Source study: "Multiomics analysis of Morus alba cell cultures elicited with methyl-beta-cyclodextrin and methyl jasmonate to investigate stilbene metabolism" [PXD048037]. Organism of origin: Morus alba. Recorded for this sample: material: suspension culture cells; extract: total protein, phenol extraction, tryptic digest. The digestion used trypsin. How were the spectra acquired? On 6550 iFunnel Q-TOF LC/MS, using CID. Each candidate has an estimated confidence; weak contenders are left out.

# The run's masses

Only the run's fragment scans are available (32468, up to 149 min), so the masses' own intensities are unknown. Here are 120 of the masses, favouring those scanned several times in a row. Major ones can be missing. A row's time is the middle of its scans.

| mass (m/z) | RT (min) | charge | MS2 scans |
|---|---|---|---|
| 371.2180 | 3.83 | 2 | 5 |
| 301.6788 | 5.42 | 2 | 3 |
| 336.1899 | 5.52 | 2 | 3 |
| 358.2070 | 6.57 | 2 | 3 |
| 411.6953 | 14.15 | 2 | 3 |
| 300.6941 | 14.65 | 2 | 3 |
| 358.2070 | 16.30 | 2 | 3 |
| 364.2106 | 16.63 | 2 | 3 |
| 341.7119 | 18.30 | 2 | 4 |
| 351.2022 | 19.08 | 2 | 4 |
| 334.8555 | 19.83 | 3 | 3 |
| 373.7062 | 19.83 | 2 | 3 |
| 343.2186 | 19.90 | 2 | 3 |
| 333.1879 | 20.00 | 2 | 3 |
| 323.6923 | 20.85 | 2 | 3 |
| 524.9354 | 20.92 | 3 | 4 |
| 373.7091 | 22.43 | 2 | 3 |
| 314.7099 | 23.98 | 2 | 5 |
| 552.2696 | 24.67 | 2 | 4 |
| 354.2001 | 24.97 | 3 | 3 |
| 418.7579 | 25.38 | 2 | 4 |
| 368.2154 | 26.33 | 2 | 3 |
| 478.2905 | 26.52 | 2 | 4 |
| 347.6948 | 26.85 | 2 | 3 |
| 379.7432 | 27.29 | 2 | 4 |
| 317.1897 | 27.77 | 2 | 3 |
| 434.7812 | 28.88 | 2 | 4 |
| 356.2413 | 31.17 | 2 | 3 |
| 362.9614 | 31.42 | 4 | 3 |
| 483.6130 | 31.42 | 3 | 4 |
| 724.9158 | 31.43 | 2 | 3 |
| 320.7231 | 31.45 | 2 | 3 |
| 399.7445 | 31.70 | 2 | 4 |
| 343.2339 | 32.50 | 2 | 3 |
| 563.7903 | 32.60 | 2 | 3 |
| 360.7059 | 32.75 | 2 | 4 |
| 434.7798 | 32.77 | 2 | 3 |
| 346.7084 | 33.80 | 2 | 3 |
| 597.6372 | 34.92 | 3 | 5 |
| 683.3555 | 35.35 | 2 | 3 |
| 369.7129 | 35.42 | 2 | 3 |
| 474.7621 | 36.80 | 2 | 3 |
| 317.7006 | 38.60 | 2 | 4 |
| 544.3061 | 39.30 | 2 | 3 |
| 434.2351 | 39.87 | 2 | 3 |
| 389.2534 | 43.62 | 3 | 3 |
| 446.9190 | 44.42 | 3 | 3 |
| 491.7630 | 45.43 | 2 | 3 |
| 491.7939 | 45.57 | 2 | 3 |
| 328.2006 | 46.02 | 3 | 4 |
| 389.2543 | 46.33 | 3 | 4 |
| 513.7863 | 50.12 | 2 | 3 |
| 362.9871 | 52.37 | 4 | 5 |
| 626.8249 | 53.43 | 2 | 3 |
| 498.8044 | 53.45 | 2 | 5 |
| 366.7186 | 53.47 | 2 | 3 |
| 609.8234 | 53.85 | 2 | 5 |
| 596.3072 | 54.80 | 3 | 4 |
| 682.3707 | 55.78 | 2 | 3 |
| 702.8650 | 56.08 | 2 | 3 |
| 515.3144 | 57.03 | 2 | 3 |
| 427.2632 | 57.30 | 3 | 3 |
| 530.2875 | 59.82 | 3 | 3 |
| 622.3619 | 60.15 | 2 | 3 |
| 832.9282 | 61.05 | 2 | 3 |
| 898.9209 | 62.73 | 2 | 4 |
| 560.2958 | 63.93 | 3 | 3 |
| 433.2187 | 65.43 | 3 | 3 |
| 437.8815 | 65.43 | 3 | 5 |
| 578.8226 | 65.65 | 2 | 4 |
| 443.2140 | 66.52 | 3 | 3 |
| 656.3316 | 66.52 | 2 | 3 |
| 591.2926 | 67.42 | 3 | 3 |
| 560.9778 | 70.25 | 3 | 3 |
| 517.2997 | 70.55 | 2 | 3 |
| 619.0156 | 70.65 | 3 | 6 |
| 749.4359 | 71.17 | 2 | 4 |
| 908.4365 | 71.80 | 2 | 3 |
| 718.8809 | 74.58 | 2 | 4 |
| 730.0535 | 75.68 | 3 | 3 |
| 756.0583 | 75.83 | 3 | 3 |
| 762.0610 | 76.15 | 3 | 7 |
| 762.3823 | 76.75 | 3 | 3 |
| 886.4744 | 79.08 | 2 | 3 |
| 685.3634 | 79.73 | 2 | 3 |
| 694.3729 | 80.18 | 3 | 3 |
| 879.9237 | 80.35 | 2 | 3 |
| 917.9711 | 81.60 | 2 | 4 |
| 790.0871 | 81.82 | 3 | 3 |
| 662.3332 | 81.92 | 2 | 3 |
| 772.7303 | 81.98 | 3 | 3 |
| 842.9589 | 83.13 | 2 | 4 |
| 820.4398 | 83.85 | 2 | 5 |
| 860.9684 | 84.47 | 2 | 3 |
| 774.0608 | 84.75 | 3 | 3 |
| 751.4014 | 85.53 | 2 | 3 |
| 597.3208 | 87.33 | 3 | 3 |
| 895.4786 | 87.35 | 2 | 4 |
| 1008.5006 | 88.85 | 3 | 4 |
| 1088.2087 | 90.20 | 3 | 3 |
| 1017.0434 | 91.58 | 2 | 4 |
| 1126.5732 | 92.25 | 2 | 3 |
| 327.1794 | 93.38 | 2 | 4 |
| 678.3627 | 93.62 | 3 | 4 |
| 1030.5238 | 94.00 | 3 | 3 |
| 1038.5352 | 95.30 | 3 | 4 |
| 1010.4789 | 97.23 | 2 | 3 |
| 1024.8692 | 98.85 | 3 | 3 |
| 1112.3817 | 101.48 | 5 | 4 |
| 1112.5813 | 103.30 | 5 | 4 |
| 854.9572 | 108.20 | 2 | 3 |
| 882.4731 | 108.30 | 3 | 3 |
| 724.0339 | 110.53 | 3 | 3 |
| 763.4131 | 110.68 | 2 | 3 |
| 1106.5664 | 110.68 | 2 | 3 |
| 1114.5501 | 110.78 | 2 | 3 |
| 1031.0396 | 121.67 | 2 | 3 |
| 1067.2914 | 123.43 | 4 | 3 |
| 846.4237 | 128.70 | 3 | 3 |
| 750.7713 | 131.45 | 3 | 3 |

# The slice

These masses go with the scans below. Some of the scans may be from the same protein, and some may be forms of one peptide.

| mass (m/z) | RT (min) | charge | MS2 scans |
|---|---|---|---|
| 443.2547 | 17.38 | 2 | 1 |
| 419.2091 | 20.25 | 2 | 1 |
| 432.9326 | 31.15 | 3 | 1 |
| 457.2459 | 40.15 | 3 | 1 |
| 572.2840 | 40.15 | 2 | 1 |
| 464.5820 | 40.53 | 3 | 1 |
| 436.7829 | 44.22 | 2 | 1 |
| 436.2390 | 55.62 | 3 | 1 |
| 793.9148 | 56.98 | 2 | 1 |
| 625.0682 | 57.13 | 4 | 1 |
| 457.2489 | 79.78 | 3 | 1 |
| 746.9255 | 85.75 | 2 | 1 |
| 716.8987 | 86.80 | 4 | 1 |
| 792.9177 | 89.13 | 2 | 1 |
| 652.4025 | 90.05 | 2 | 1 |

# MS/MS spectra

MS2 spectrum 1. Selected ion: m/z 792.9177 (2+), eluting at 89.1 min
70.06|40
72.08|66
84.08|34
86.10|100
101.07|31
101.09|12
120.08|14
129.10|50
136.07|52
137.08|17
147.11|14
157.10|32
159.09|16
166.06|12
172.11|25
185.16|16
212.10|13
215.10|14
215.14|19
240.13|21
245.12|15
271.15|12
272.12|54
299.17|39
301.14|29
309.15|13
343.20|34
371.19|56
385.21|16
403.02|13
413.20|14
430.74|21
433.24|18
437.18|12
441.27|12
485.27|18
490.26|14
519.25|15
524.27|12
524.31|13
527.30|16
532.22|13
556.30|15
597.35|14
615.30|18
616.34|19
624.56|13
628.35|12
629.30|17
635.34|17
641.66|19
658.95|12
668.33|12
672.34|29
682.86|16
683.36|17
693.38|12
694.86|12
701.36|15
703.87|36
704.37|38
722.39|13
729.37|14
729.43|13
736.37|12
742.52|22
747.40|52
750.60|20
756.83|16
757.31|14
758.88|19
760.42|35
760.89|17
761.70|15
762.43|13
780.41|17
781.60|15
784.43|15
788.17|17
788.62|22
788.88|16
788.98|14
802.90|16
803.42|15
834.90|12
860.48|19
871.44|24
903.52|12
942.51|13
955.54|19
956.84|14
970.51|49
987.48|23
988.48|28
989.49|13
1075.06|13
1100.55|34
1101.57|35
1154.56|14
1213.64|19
Potential peptides: {"GVDVILDSIGASYFK isolated at M+1": "99%"}
Protein: Quinone oxidoreductase PIG3 (L484_006383, W9RDH2, Morus notabilis)
Marked peaks:
ion	m/z
Imm-V	72.08
Imm-K-NH3	84.08
Imm-L/I	86.10
Imm-F	120.08
a2	129.10
Imm-Y	136.07
b2	157.10
b3	272.12
a4	343.20
b4	371.19
int. DVIL	441.27
b6	597.35
y5	615.30
y6	672.34
y9	987.48
y9 isotope	988.48
y10	1100.55
y11	1213.64

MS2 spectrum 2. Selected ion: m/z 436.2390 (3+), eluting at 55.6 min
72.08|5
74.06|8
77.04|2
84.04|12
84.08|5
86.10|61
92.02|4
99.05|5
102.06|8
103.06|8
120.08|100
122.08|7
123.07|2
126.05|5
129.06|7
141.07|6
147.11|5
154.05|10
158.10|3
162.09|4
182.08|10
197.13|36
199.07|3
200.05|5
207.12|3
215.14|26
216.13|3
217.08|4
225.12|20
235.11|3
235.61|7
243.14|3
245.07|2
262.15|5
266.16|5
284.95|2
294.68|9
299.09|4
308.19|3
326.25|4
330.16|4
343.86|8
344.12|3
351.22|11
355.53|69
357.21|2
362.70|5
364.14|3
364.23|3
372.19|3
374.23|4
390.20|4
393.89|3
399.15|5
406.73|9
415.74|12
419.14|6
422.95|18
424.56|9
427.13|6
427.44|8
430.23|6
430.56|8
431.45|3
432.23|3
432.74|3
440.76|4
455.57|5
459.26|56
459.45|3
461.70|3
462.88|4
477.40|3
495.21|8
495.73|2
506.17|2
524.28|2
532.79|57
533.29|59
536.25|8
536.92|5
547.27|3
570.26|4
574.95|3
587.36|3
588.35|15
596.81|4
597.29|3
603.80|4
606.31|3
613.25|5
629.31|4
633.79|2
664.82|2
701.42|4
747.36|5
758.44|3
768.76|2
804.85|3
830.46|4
Potential peptides: {"ELFSEIGDLKR": "99%"}
Protein: RNA and export factor-binding protein 2 (L484_027188, W9S960, Morus notabilis)
Marked peaks:
ion	m/z
Imm-E-H2O	84.04
Imm-K-NH3	84.08
Imm-L/I	86.10
a1	102.06
Imm-F	120.08
a2	215.14
b2-H2O	225.12
int. FS	235.11
b2	243.14
y4^2+	266.16
y5^2+	294.68
y6^2+	351.22
y9^3+	355.53
b3-H2O	372.19
b3	390.20
y7-H2O^2+	406.73
y7^2+	415.74
precursor-H2O^3+	430.23
precursor-NH3^3+	430.56
y8^2+	459.26
y9-NH3^2+	524.28
y9^2+	532.79
y9^2+ isotope	533.29
y5	588.35
y6	701.42
y7	830.46

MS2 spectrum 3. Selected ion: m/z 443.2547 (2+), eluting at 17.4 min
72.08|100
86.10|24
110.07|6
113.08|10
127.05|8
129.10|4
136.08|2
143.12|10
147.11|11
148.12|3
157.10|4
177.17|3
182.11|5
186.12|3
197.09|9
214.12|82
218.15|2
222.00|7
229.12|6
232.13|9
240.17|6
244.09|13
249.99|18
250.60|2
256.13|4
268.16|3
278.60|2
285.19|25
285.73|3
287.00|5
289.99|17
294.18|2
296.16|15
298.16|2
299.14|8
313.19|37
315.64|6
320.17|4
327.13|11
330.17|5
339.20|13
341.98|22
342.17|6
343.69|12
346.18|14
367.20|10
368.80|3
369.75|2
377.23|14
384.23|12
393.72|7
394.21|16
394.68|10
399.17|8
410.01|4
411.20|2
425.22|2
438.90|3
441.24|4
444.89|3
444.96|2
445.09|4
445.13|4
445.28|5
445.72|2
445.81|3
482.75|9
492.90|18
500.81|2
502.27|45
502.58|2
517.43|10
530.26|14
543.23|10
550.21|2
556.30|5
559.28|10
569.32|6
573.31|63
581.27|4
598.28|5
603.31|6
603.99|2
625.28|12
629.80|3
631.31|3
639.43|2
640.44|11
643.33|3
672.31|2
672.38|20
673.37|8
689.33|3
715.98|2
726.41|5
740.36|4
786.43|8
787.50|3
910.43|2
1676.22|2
Potential peptides: {"VNVAGVNGR": "90%"}
Protein: RNA and export factor-binding protein 2 (L484_027188, W9S960, Morus notabilis)
Marked peaks:
ion	m/z
Imm-V	72.08
int. GV-CO	129.10
int. GV	157.10
a2	186.12
b2-NH3	197.09
b2	214.12
a3	285.19
b3-NH3	296.16
b3	313.19
y3	346.18
b4-NH3	367.20
b4	384.23
y8^2+	393.72
b5	441.24
y5	502.27
y6	573.31
y7	672.38
y8	786.43

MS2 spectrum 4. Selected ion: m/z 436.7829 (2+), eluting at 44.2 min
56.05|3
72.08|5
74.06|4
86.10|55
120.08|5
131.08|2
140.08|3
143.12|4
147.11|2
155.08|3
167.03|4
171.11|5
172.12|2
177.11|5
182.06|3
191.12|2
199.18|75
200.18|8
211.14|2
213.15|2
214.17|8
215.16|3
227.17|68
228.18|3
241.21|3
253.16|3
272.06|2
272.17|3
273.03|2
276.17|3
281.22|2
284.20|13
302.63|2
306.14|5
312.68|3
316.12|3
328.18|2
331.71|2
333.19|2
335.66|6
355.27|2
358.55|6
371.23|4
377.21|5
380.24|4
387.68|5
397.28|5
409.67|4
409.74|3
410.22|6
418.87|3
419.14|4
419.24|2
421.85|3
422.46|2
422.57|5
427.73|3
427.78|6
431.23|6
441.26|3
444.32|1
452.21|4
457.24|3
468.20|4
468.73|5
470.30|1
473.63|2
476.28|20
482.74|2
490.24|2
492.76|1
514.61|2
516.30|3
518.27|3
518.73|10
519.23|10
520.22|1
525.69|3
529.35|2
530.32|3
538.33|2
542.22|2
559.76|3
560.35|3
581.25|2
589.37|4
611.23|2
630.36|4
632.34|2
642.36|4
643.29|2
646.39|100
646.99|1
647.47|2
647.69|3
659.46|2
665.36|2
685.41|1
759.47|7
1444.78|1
Potential peptides: {"LIGLVTTR": "99%"}
Protein: Delta-1-pyrroline-5-carboxylate synthase (L484_010401, W9RZG1, Morus notabilis)
Marked peaks:
ion	m/z
Imm-V	72.08
Imm-T	74.06
Imm-L/I	86.10
a2	199.18
a2 isotope	200.18
b2	227.17
y2	276.17
b3	284.20
int. GLVT	371.23
y3	377.21
y7^2+	380.24
b4	397.28
precursor-H2O^2+	427.78
y4	476.28
y5	589.37
y6	646.39
y7	759.47

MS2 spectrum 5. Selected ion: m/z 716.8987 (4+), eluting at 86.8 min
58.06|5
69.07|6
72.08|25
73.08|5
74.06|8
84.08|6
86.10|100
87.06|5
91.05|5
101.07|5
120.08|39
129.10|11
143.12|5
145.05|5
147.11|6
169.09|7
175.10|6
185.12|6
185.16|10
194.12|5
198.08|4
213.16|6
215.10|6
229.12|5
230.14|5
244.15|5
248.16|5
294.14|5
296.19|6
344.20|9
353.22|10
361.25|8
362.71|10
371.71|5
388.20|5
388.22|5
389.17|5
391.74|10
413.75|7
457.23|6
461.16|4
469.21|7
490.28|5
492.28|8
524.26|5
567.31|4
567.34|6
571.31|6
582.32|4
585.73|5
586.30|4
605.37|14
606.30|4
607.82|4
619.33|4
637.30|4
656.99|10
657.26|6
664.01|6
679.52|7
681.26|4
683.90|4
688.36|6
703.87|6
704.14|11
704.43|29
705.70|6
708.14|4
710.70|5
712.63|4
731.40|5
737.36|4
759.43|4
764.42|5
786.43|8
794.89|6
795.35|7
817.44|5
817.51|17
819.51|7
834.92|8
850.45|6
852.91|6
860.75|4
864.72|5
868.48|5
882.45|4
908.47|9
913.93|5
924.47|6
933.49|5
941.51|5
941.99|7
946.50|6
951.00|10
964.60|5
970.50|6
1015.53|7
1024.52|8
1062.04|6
Potential peptides: {"VLKDTTTLEENKVVENSFIVIMITK": "90%"}
Protein: Ubiquitin receptor RAD23 (L484_008644, W9SB85, Morus notabilis)
Marked peaks:
ion	m/z
Imm-V	72.08
y1^2+	74.06
Imm-L/I	86.10
Imm-N	87.06
Imm-F	120.08
y1-H2O	129.10
b2	213.16
int. VE	229.12
y2	248.16
int. VIM	344.20
y3	361.25
y4	492.28
b15^3+	567.31
y5	605.37
y6	704.43
precursor-NH3^4+	712.63
b7	759.43
y7	817.51
b15^2+	850.45
b17-H2O^2+	941.99
b17^2+	951.00
y8	964.60
b18-H2O^2+	1015.53
b18^2+	1024.52

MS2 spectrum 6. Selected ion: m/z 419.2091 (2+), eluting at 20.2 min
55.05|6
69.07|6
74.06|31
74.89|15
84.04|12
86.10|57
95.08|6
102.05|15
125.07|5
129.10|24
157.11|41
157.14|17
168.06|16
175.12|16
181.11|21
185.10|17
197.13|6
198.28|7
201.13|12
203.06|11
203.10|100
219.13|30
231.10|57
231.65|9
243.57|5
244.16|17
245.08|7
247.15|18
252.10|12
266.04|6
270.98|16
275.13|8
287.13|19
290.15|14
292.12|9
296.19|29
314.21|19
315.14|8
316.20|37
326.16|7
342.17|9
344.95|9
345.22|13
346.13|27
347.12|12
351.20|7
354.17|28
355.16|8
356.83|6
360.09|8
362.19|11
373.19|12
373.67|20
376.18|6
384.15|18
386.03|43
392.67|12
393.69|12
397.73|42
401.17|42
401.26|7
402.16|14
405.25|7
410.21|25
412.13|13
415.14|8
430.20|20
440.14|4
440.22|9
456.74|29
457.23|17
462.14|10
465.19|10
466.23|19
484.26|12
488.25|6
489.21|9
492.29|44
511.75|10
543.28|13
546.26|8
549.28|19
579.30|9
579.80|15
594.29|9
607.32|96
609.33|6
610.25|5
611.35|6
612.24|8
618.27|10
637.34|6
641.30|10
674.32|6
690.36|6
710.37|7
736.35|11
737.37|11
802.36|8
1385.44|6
Potential peptides: {"TEDFVAR": "98%"}
Protein: Quinone oxidoreductase PIG3 (L484_006383, W9RDH2, Morus notabilis)
Marked peaks:
ion	m/z
a1	74.06
Imm-E	102.05
y1-H2O	157.11
y1	175.12
a2	203.10
b2	231.10
y3	345.22
b3	346.13
precursor-H2O^2+	410.21
y4	492.29
y5	607.32
y6	736.35

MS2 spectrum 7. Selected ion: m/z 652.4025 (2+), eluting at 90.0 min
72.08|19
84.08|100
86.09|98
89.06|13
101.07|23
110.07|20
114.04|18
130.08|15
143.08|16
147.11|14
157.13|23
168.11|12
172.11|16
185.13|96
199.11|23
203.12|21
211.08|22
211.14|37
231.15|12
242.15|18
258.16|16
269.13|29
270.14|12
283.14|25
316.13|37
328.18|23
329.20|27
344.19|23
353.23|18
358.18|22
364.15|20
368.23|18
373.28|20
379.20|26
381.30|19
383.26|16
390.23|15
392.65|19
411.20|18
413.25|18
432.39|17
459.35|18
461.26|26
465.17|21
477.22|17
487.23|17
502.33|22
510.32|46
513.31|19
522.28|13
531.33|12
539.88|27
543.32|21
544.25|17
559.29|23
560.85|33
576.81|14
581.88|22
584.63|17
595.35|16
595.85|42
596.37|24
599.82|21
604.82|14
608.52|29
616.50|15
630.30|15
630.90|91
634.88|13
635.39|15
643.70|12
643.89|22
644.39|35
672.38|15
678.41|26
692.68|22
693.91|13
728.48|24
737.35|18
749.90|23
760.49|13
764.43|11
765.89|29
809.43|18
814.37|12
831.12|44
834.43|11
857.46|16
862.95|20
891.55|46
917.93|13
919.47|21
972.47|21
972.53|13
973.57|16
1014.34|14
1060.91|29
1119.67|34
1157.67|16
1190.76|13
Potential peptides: {"LAGK[+43.0058]YLLELLK": "90%"}
Protein: dihydroxy-acid dehydratase (L484_017928, W9R9B5, Morus notabilis)
Marked peaks:
ion	m/z
Imm-K-NH3	84.08
Imm-L/I	86.09
a2	157.13
b2	185.13
b3	242.15
y3	373.28
b4	413.25
y4	502.33
b5-NH3	559.29
y10^2+	595.85
precursor-NH3^2+	643.89
b6-NH3	672.38
y6	728.48
y7	891.55
y9	1119.67
b10	1157.67

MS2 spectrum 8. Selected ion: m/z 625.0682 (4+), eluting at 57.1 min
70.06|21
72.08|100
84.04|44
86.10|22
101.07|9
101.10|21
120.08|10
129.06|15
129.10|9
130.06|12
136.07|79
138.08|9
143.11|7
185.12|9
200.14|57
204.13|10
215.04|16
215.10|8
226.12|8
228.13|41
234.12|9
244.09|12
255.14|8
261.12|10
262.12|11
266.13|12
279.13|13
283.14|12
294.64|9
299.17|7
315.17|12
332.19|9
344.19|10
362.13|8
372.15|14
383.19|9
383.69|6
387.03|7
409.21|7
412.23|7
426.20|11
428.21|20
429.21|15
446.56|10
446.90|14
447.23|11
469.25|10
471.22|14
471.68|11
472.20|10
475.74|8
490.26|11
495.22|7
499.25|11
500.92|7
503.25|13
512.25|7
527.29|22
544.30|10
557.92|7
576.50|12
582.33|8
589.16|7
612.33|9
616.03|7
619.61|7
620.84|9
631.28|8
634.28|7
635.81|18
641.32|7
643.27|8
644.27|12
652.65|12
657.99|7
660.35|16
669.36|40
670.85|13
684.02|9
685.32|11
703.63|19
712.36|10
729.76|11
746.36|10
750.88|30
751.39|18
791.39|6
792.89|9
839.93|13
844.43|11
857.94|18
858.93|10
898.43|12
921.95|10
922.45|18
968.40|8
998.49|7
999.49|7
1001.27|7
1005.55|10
Potential peptides: {"NIEAVQGADVYPASQQMLIHQGK": "99%"}
Protein: Ubiquitin receptor RAD23 (L484_008644, W9SB85, Morus notabilis)
Marked peaks:
ion	m/z
Imm-P	70.06
Imm-V	72.08
Imm-E-H2O	84.04
Imm-L/I	86.10
Imm-Y	136.07
a2	200.14
y2	204.13
b2	228.13
int. GAD	244.09
y3	332.19
b4	428.21
y12^3+	446.56
y4	469.25
y13^3+	500.92
b5	527.29
y5	582.33
y12-H2O^2+	660.35
y12^2+	669.36
b7	712.36
y13^2+	750.88
y15^2+	857.94
b9	898.43
y17^2+	921.95
y17^2+ isotope	922.45

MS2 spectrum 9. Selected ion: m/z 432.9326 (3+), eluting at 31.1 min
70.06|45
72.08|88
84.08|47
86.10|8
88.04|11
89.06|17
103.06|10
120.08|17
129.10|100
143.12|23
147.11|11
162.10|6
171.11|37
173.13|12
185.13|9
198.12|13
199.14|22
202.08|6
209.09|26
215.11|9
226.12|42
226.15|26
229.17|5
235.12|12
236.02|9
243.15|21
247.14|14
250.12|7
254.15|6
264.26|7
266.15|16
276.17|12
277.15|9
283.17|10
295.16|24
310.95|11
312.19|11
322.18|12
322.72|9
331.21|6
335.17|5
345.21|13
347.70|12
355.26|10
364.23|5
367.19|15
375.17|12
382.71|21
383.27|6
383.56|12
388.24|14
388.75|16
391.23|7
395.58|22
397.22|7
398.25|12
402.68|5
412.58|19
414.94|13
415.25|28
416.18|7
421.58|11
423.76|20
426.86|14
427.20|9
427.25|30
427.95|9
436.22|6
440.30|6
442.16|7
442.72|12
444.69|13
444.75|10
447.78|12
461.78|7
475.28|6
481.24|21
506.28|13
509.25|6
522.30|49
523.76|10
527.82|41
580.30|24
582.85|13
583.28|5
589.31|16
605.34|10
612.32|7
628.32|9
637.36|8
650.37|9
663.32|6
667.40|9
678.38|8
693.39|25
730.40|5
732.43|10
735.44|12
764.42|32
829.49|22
Potential peptides: {"NKPKPPIFVTR": "98%"}
Protein: PPC domain-containing protein (L484_008144, W9SC12, Morus notabilis)
Marked peaks:
ion	m/z
Imm-P	70.06
Imm-V	72.08
Imm-K-NH3	84.08
Imm-L/I	86.10
Imm-F	120.08
b2-NH3	226.12
b2	243.15
y2	276.17
b5^2+	283.17
b7^2+	388.24
y7^2+	415.25
precursor-NH3^3+	427.25
b8^2+	461.78
y4	522.30
y9^2+	527.82
y6	732.43
y7	829.49
Looks chimeric with: VALVNYGK/2 at m/z 432.25, with b2 171.11, y3 367.19, y4 481.24, y5 580.30, y6 693.39, y7 764.42

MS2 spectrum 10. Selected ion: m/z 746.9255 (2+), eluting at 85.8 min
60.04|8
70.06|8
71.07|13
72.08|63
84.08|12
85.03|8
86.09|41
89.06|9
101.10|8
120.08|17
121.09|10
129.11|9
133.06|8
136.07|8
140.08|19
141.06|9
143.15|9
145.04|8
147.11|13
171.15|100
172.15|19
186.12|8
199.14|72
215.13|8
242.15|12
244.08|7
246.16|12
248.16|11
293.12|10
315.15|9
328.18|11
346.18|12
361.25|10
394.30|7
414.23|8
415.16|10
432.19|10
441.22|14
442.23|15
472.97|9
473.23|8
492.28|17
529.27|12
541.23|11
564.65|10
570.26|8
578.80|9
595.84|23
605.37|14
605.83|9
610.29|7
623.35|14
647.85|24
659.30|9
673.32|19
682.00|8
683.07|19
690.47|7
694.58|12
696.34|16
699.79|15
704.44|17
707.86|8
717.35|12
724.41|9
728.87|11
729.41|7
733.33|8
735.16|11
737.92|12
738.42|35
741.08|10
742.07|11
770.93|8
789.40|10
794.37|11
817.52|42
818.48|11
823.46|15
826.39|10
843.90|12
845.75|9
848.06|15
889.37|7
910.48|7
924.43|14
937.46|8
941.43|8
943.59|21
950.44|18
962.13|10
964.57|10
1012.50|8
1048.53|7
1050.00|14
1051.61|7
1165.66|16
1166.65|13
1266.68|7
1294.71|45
Compared with scan 5, the neutral mass is about 1371.73 Da lighter. The peaks in common include scan 5's y2, y3, y4, y5, y6 and y7.
Potential peptides: {"VVENSFIVIMITK": "99%"}
Protein: Ubiquitin receptor RAD23 (L484_008644, W9SB85, Morus notabilis)
Marked peaks:
ion	m/z
Imm-V	72.08
Imm-L/I	86.09
Imm-F	120.08
a2	171.15
a2 isotope	172.15
b2	199.14
y2	248.16
b3	328.18
int. MIT	346.18
y3	361.25
b4	442.23
y4	492.28
b5	529.27
y5	605.37
y11^2+	647.85
b6-NH3	659.30
y6	704.44
precursor-H2O^2+	737.92
precursor-NH3^2+	738.42
b7	789.40
y7	817.52
y8	964.57
y9	1051.61
y10	1165.66
y11	1294.71

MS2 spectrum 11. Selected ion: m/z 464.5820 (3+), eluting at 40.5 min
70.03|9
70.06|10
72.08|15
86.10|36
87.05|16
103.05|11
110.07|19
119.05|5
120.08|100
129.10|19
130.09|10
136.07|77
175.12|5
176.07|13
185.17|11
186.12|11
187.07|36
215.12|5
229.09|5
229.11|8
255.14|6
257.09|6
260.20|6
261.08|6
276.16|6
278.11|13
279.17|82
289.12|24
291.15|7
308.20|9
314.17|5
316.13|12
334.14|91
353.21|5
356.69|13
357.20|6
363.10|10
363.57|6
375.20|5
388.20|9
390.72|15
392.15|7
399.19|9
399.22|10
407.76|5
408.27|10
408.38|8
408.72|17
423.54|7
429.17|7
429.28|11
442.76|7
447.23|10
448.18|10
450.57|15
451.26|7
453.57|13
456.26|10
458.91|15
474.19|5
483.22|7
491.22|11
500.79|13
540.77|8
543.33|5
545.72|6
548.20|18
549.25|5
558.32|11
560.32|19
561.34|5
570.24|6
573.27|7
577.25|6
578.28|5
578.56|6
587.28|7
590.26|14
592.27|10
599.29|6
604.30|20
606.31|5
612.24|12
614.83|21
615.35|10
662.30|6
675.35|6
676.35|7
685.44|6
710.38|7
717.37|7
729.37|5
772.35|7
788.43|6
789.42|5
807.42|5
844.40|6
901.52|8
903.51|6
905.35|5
Potential peptides: {"YNNVLLDGKPMK": "99%"}
Protein: RNA and export factor-binding protein 2 (L484_027188, W9S960, Morus notabilis)
Marked peaks:
ion	m/z
Imm-P	70.06
Imm-V	72.08
Imm-L/I	86.10
y1-NH3	130.09
Imm-Y	136.07
b2-NH3	261.08
b2	278.11
y3	375.20
b3	392.15
int. LLDG	399.22
y8-NH3^2+	442.76
y8^2+	451.26
precursor-NH3^3+	458.91
b4-NH3	474.19
b4	491.22
y9^2+	500.79
y5	560.32
b5-NH3	587.28
b5	604.30
y11^2+	614.83
y6	675.35
y7	788.43
y8	901.52

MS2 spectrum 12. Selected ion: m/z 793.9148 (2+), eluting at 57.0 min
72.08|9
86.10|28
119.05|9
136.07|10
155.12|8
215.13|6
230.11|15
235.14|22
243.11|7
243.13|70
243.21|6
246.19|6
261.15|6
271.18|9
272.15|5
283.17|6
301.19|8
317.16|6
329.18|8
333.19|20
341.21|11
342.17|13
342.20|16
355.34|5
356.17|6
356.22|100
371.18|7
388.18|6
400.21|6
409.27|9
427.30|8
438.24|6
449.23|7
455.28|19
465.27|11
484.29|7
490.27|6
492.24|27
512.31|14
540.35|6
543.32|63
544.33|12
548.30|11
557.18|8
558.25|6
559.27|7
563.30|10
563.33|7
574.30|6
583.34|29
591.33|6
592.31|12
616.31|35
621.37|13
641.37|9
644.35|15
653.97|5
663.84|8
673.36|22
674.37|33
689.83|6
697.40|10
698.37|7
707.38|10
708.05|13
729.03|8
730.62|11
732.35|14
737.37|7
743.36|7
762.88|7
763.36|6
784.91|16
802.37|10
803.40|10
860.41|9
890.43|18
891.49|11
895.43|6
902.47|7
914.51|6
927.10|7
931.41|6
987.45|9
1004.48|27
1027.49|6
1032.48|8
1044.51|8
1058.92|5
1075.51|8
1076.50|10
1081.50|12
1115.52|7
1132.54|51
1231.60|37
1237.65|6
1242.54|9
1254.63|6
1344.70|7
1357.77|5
Potential peptides: {"IEIVGANGE[+14.0157]M[+15.9949]PISAR": "85%"}
Protein: RNA and export factor-binding protein 2 (L484_027188, W9S960, Morus notabilis)
Marked peaks:
ion	m/z
Imm-V	72.08
Imm-L/I	86.10
a2	215.13
int. GAN	243.11
b2	243.13
y3	333.19
int. VGAN	342.17
int. EIV	342.20
b3	356.22
b4	455.28
b5	512.31
y5	543.32
b6	583.34
y12^2+	616.31
y13-H2O^2+	663.84
y14^2+	737.37
precursor-H2O^2+	784.91
y8	890.43
y9-NH3	987.45
y9	1004.48
b10	1044.51
y10	1075.51
y11-NH3	1115.52
y11	1132.54
y12	1231.60
b12	1254.63
y13	1344.70

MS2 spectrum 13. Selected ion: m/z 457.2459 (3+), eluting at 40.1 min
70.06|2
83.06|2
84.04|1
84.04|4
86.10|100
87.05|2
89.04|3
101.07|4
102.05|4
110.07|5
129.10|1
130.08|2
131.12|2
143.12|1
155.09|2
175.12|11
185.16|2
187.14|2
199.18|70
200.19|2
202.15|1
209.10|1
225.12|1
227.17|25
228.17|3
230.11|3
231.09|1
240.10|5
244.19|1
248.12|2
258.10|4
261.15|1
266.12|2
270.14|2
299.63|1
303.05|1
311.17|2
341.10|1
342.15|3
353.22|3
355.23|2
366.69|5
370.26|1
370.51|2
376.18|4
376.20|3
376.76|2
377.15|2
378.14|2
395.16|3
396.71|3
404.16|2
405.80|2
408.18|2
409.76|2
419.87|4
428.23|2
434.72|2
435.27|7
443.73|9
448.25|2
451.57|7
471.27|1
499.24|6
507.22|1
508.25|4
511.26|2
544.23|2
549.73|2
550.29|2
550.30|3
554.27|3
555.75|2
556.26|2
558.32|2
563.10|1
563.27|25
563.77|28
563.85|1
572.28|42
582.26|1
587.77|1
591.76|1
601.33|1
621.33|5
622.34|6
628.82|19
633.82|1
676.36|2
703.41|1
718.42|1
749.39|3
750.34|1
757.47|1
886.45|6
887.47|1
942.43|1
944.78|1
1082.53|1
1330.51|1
Potential peptides: {"LIQEHQADFLR": "99%"}
Protein: Ubiquitin receptor RAD23 (L484_008644, W9SB85, Morus notabilis)
Marked peaks:
ion	m/z
Imm-E-H2O	84.04
Imm-L/I	86.10
Imm-Q	101.07
Imm-E	102.05
Imm-H	110.07
y1	175.12
a2	199.18
b2	227.17
b5^2+	311.17
b3	355.23
b6-NH3^2+	366.69
y7-H2O^2+	434.72
y3	435.27
y7^2+	443.73
precursor-NH3^3+	451.57
y8-H2O^2+	499.24
y8^2+	508.25
y4	550.30
y9-H2O^2+	563.27
y9-NH3^2+	563.77
y9^2+	572.28
b5	621.33
y10^2+	628.82
b6	749.39
y7	886.45
b9	1082.53

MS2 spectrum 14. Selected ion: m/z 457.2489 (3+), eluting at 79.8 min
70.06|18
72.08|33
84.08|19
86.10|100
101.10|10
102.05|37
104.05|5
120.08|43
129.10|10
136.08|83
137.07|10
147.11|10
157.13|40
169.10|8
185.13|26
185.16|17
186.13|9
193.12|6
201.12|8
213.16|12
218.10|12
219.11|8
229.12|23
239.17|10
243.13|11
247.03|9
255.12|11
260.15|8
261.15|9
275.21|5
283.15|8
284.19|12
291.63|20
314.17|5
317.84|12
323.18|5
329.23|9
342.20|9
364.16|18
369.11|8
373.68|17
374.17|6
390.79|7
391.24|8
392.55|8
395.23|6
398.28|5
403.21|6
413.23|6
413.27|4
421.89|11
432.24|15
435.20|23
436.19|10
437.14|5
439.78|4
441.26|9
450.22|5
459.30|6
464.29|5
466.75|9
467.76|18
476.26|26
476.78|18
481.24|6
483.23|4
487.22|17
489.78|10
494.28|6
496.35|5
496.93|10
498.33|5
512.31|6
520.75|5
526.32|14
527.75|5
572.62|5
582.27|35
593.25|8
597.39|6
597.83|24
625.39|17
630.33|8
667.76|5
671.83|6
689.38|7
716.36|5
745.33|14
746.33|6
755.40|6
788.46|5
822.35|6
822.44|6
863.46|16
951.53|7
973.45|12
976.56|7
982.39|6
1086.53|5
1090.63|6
Potential peptides: {"ALVLEVYFACNK": "90%"}
Protein: Ubiquitin receptor RAD23 (L484_008644, W9SB85, Morus notabilis)
Marked peaks:
ion	m/z
Imm-V	72.08
Imm-L/I	86.10
Imm-E	102.05
Imm-F	120.08
Imm-Y	136.08
y1	147.11
a2	157.13
b2	185.13
int. EV-CO	201.12
int. LV	213.16
y4^2+	218.10
int. FA	219.11
int. EV	229.12
int. LE	243.13
y2	261.15
b3	284.19
y5^2+	291.63
int. VLE	342.20
y3	364.16
y4	435.20
int. VYFA	481.24
y8^2+	487.22
a5	498.33
b5	526.32
y5	582.27
a6	597.39
b6	625.39
y6	745.33
b7	788.46
y8	973.45
y9	1086.53

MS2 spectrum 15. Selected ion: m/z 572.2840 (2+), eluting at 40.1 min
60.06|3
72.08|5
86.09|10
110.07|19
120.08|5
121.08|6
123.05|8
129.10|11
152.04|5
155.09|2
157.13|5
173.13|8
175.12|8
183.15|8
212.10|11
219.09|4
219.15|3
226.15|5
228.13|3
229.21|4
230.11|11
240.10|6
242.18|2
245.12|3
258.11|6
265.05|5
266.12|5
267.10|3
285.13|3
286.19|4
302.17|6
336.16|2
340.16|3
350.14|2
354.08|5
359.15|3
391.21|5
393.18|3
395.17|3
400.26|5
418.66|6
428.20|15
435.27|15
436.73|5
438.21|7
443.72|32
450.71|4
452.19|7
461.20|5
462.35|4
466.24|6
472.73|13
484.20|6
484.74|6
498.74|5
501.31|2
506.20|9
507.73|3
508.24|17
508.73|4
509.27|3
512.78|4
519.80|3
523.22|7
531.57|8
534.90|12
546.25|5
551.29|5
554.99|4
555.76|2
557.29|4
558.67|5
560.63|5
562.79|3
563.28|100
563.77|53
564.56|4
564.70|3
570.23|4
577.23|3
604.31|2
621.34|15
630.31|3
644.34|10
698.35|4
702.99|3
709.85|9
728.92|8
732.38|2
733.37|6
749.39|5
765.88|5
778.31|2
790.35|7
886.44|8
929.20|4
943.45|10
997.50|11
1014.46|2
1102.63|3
Compared with scan 13, the neutral mass is about 226.16 Da lighter. Shared peaks include that scan's y1, y3, y7 and y8^2+. Shifted by that mass: scan 13's b5 to 395.17 (b3 here), b6 to 523.22 (b4 here).
Potential peptides: {"QEHQADFLR": "98%"}
Protein: Ubiquitin receptor RAD23 (L484_008644, W9SB85, Morus notabilis)
Marked peaks:
ion	m/z
Imm-L/I	86.09
Imm-H	110.07
Imm-F	120.08
y1	175.12
a2	230.11
b2-H2O	240.10
b2	258.11
int. HQ	266.12
y5-H2O^2+	302.17
b3	395.17
y3	435.27
y7^2+	443.72
b4-NH3	506.20
y8^2+	508.24
b4	523.22
precursor-H2O^2+	563.28
precursor-NH3^2+	563.77
b5-NH3	577.23
y5-NH3	604.31
y5	621.34
y6	749.39
y7	886.44
y8-H2O	997.50

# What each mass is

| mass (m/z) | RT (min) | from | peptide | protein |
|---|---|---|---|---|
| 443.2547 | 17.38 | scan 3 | VNVAGVNGR | RNA and export factor-binding protein 2 (W9S960) |
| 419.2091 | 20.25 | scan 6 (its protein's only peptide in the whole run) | TEDFVAR | Quinone oxidoreductase PIG3 (W9RDH2) (rests on one peptide) |
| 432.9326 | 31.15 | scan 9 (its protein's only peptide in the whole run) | NKPKPPIFVTR | PPC domain-containing protein (W9SC12) (rests on one peptide) |
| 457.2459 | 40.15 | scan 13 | LIQEHQADFLR | Ubiquitin receptor RAD23 (W9SB85) |
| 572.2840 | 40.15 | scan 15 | QEHQADFLR | Ubiquitin receptor RAD23 (W9SB85) |
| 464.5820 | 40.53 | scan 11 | YNNVLLDGKPMK | RNA and export factor-binding protein 2 (W9S960) |
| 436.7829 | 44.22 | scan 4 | LIGLVTTR | Delta-1-pyrroline-5-carboxylate synthase (W9RZG1) |
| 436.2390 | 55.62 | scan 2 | ELFSEIGDLKR | RNA and export factor-binding protein 2 (W9S960) |
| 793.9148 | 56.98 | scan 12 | IEIVGANGE[+14.0157]M[+15.9949]PISAR | RNA and export factor-binding protein 2 (W9S960) |
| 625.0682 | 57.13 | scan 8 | NIEAVQGADVYPASQQMLIHQGK | Ubiquitin receptor RAD23 (W9SB85) |
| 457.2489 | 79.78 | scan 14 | ALVLEVYFACNK | Ubiquitin receptor RAD23 (W9SB85) |
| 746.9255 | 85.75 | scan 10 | VVENSFIVIMITK | Ubiquitin receptor RAD23 (W9SB85) |
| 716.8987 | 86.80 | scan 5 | VLKDTTTLEENKVVENSFIVIMITK | Ubiquitin receptor RAD23 (W9SB85) |
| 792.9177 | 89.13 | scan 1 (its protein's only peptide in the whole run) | GVDVILDSIGASYFK isolated at M+1 | Quinone oxidoreductase PIG3 (W9RDH2) (rests on one peptide) |
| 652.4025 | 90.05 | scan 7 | LAGK[+43.0058]YLLELLK | dihydroxy-acid dehydratase (W9R9B5) |

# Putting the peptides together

- Scans 1 and 6: 2 peptides of Quinone oxidoreductase PIG3 (L484_006383, W9RDH2, Morus notabilis). These scans cover residues 193-199 and 208-222 of its 325 residues.
- Scans 2, 3, 11 and 12: 4 peptides of RNA and export factor-binding protein 2 (L484_027188, W9S960, Morus notabilis). These scans cover residues 120-130 and 162-197 of its 299 residues.
- Scans 5, 8, 10, 13, 14 and 15: 6 peptides of Ubiquitin receptor RAD23 (L484_008644, W9SB85, Morus notabilis). These scans cover residues 29-76, 334-344 and 390-401 of its 421 residues.